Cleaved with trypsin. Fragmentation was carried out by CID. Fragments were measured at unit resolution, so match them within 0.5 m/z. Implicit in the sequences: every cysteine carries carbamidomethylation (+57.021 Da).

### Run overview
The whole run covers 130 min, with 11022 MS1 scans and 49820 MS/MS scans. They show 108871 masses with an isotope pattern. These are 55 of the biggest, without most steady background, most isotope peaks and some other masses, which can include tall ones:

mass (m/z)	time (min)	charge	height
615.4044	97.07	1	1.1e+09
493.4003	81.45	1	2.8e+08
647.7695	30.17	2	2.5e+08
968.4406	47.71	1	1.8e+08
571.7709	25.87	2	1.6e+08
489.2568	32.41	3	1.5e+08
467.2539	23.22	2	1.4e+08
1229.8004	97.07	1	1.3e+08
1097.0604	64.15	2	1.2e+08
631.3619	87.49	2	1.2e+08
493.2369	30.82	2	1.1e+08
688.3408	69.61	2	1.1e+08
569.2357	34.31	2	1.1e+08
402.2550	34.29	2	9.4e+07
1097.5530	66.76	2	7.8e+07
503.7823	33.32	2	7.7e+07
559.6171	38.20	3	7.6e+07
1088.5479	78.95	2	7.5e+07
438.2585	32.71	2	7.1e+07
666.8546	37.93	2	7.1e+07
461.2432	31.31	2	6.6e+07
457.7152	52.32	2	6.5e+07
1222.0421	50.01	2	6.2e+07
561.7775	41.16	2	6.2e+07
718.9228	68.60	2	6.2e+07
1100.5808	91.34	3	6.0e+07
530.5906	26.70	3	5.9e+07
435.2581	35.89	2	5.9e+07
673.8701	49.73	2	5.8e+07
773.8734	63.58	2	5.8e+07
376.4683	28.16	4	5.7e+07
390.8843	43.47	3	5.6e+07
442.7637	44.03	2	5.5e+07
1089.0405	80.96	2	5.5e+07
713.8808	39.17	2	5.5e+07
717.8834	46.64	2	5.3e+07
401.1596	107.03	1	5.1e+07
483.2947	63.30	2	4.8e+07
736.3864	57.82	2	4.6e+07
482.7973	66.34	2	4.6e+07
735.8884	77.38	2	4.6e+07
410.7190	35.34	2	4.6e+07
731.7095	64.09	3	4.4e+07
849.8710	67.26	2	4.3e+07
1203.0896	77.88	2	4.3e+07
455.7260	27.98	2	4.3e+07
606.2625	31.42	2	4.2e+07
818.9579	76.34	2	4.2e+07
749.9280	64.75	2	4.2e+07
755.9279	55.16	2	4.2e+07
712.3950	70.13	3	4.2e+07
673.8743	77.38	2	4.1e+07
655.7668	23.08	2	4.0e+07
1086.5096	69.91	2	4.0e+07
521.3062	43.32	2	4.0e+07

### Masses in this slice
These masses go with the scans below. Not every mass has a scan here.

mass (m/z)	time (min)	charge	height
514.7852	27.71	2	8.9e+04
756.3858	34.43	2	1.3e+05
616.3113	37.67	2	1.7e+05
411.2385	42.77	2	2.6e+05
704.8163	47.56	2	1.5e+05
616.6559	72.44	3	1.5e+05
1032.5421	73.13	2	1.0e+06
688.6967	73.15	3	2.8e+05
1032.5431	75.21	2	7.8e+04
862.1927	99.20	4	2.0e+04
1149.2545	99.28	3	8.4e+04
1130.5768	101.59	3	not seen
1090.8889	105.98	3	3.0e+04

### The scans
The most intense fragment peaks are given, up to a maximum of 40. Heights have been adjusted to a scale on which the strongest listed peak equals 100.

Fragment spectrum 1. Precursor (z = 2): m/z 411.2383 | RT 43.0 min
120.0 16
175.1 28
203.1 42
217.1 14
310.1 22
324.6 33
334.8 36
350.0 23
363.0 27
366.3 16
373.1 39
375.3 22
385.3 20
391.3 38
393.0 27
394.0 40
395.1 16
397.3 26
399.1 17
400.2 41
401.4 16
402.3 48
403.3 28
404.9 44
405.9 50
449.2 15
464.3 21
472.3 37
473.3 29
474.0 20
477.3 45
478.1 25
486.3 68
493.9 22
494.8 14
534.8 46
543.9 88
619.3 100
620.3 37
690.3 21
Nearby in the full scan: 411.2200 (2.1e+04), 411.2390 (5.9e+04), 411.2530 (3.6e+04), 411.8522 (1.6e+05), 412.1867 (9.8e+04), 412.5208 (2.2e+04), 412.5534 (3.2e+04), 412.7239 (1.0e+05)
First choice: MAFVVVR (probable, 85%)
Marked peaks: [(120.0, "imm(F)"), (175.1, "y1 or a2"), (203.1, "b2"), (310.1, "y5²⁺"), (350.0, "b3"), (373.1, "y3"), (402.3, "p-H2O²⁺"), (449.2, "b4"), (472.3, "y4"), (619.3, "y5"), (620.3, "y5 13C"), (690.3, "y6")]

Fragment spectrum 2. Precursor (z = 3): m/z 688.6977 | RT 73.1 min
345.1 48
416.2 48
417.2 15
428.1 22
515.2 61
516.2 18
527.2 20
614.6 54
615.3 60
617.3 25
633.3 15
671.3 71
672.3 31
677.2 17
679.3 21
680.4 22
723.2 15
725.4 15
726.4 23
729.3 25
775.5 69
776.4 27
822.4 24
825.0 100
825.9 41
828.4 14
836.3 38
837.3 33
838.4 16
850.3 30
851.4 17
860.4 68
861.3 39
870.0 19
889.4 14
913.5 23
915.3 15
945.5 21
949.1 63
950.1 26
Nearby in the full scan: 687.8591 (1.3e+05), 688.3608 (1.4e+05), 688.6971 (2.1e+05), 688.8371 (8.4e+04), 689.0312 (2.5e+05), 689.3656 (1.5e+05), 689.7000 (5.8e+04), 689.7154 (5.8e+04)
First choice: LYGEFLINAQGEDVVAGIR (secure, 99%)
Marked peaks: [(345.1, "y3"), (416.2, "y4"), (417.2, "y4 13C"), (515.2, "y5"), (516.2, "y5 13C"), (614.6, "y12²⁺ or y6"), (671.3, "y13²⁺"), (723.2, "b6"), (729.3, "y7"), (775.5, "b14²⁺"), (825.0, "b15²⁺"), (836.3, "b7"), (860.4, "b16²⁺"), (915.3, "y9"), (945.5, "b18²⁺")]

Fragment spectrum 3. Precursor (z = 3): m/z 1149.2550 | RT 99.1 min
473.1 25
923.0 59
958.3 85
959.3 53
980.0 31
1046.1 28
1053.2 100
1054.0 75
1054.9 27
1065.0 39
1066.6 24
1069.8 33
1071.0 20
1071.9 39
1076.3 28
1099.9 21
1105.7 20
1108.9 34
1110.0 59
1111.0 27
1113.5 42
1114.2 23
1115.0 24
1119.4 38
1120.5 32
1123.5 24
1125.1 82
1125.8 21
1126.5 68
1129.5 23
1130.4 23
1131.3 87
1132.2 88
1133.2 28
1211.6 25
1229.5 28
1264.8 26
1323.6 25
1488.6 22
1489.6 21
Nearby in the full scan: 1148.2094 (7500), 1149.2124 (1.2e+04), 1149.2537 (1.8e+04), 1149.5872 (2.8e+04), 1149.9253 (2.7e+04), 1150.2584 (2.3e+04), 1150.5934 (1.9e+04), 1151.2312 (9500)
First choice: SIGQASETLLEVLFLNNQLSGCLPCEVGQLR (probable, 90%)
Marked peaks: [(473.1, "y4"), (923.0, "y16²⁺"), (958.3, "y8"), (959.3, "y8 13C"), (1053.2, "y18²⁺"), (1110.0, "y19²⁺"), (1129.5, "b11"), (1211.6, "b12-NH3"), (1488.6, "y13 or b14")]

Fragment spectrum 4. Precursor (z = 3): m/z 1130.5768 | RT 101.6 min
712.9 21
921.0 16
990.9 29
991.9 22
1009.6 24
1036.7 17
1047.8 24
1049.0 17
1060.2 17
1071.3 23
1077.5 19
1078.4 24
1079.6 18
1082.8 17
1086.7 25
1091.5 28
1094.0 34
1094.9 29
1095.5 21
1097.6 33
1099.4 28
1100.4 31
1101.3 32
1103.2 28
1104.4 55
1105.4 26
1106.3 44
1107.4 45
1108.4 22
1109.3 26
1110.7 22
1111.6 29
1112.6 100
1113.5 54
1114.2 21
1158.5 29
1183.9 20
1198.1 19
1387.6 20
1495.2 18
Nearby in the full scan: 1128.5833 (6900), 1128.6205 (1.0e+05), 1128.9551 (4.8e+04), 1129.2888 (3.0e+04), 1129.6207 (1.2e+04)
First choice: none found

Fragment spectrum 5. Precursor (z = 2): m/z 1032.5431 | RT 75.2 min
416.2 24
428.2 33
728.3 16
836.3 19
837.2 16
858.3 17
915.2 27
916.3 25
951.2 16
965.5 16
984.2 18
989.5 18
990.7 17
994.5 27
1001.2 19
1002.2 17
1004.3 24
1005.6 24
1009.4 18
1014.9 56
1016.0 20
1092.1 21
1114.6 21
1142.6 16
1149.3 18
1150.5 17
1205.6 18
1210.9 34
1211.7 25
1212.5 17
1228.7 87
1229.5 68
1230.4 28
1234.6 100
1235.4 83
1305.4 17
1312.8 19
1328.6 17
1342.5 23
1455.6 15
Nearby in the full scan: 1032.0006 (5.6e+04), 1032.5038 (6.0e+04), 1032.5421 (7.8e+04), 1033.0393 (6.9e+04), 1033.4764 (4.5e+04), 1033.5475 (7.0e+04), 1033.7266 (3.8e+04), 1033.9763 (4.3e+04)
The same neutral mass as scan 2, in a different charge state, but 2 min later. Recurring here: scan 2's b7, y4 and y9.
First choice: LYGEFLINAQGEDVVAGIR (probable, 90%)
Marked peaks: [(416.2, "y4"), (836.3, "b7"), (858.3, "y8"), (915.2, "y9"), (1004.3, "b9-NH3"), (1114.6, "y11"), (1149.3, "b10"), (1150.5, "b10 13C"), (1228.7, "y12"), (1229.5, "y12 13C")]

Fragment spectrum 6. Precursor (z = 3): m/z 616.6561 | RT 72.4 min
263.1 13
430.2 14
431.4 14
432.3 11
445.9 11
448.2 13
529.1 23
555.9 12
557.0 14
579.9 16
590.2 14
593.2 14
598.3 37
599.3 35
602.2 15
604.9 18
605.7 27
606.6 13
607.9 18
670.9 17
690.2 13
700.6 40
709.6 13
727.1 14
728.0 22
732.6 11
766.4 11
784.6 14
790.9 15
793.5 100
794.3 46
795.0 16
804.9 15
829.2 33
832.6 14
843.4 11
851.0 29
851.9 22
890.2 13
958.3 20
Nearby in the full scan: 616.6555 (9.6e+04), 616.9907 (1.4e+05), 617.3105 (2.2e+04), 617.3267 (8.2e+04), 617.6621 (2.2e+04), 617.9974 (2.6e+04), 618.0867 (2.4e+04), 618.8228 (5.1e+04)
First choice: FDWDKVVEGDNIIGLK (secure, 99%)
Marked peaks: [(263.1, "b2"), (430.2, "y4"), (445.9, "b7²⁺"), (529.1, "y10²⁺"), (700.6, "y13²⁺"), (709.6, "b12²⁺"), (766.4, "b13²⁺"), (793.5, "y14²⁺"), (829.2, "y8"), (851.0, "y15²⁺"), (890.2, "b7"), (958.3, "y9")]

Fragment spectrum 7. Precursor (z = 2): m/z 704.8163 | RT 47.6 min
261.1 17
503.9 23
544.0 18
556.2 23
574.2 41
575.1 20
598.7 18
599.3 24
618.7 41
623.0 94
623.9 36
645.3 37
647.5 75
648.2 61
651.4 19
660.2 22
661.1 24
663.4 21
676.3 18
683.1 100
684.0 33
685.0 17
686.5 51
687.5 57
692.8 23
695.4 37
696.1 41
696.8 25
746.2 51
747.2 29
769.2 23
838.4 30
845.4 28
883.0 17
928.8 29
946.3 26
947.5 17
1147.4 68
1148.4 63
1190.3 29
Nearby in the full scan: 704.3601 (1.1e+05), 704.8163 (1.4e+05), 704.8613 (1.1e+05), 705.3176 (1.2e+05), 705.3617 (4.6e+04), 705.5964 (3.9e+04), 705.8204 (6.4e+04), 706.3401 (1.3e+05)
First choice: FADETVFDSSYK (probable, 90%)
Marked peaks: [(599.3, "y5"), (645.3, "b6-H2O"), (663.4, "b6"), (696.1, "p-H2O²⁺"), (746.2, "y6"), (747.2, "y6 13C"), (845.4, "y7"), (946.3, "y8"), (947.5, "y8 13C"), (1190.3, "y10")]

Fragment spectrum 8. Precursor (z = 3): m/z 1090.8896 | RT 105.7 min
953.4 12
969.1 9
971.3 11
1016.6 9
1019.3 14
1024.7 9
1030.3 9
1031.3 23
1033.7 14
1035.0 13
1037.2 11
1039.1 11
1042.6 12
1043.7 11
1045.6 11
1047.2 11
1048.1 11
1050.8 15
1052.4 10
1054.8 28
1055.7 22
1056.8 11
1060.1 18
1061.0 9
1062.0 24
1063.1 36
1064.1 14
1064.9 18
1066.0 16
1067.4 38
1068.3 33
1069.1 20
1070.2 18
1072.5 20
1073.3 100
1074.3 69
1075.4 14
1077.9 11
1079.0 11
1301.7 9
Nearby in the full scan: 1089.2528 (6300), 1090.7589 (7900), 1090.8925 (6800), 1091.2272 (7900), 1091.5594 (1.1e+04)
First choice: TDLPEN[Deamidated]DPLNVAFIDVGHASLQVCIAGFKK with an M+1 precursor (outside chance, 25%) / TDLPENDPLN[Deamidated]VAFIDVGHASLQVCIAGFKK with an M+1 precursor (outside chance, 20%)
Marked peaks (best match): [(1031.3, "y19²⁺")]

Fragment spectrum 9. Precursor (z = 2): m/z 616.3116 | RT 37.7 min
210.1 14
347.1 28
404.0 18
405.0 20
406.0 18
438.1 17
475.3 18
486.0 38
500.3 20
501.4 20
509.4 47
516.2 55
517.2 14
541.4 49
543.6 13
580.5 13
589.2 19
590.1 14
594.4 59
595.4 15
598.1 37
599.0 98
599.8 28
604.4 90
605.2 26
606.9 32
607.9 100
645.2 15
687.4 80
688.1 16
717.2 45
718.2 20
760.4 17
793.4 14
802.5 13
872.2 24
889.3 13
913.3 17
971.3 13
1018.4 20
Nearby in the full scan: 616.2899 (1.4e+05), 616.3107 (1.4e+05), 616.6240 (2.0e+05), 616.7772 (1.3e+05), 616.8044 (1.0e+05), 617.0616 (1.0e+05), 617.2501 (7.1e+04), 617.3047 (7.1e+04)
First choice: DVEENGLQSLK (probable, 90%)
Marked peaks: [(347.1, "y3"), (475.3, "y4"), (509.4, "y9²⁺"), (606.9, "p-H2O²⁺"), (645.2, "y6")]

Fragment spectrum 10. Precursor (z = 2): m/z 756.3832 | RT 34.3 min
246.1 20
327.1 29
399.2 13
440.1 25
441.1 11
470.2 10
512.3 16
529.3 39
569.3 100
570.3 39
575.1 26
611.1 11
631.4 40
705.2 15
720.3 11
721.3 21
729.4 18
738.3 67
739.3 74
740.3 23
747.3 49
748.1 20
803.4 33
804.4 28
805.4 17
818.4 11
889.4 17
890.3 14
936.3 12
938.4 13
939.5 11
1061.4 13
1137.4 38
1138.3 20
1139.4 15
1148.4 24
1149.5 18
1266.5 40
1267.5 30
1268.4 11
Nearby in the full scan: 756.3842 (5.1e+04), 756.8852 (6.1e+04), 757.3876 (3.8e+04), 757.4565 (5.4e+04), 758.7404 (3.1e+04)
First choice: SYISGDALTKDDVK (secure, 99%)
Marked peaks: [(246.1, "y2"), (575.1, "y11²⁺"), (631.4, "y12²⁺"), (705.2, "y6"), (747.3, "p-H2O²⁺"), (818.4, "y7"), (889.4, "y8"), (1061.4, "y10"), (1148.4, "y11"), (1149.5, "y11 13C"), (1266.5, "b12"), (1267.5, "b12 13C")]

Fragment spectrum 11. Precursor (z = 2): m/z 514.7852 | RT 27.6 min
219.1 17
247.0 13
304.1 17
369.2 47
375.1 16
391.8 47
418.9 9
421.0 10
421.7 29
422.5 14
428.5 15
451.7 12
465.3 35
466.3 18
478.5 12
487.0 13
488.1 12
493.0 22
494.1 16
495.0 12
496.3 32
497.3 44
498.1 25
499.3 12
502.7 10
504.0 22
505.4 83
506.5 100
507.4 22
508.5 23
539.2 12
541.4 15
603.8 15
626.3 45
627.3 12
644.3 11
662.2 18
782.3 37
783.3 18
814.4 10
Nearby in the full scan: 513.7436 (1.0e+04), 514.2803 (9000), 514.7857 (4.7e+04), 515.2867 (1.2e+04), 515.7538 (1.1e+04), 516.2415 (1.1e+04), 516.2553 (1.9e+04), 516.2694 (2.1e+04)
First choice: VFGVSHLNR (probable, 90%)
Marked peaks: [(219.1, "a2"), (247.0, "b2"), (304.1, "b3"), (391.8, "y7²⁺"), (465.3, "y8²⁺"), (505.4, "p-H2O²⁺"), (539.2, "y4"), (626.3, "y5"), (782.3, "y7"), (783.3, "y7 13C")]

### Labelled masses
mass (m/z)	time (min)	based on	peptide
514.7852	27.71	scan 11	VFGVSHLNR
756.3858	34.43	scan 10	SYISGDALTKDDVK
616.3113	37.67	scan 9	DVEENGLQSLK
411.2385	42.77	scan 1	MAFVVVR
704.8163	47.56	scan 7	FADETVFDSSYK
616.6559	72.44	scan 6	FDWDKVVEGDNIIGLK
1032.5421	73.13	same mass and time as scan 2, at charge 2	LYGEFLINAQGEDVVAGIR
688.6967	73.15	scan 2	LYGEFLINAQGEDVVAGIR
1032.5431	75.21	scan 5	LYGEFLINAQGEDVVAGIR
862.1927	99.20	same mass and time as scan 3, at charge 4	SIGQASETLLEVLFLNNQLSGCLPCEVGQLR
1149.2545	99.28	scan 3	SIGQASETLLEVLFLNNQLSGCLPCEVGQLR
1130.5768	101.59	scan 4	unknown
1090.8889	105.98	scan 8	TDLPEN[Deamidated]DPLNVAFIDVGHASLQVCIAGFKK with an M+1 precursor (only a guess)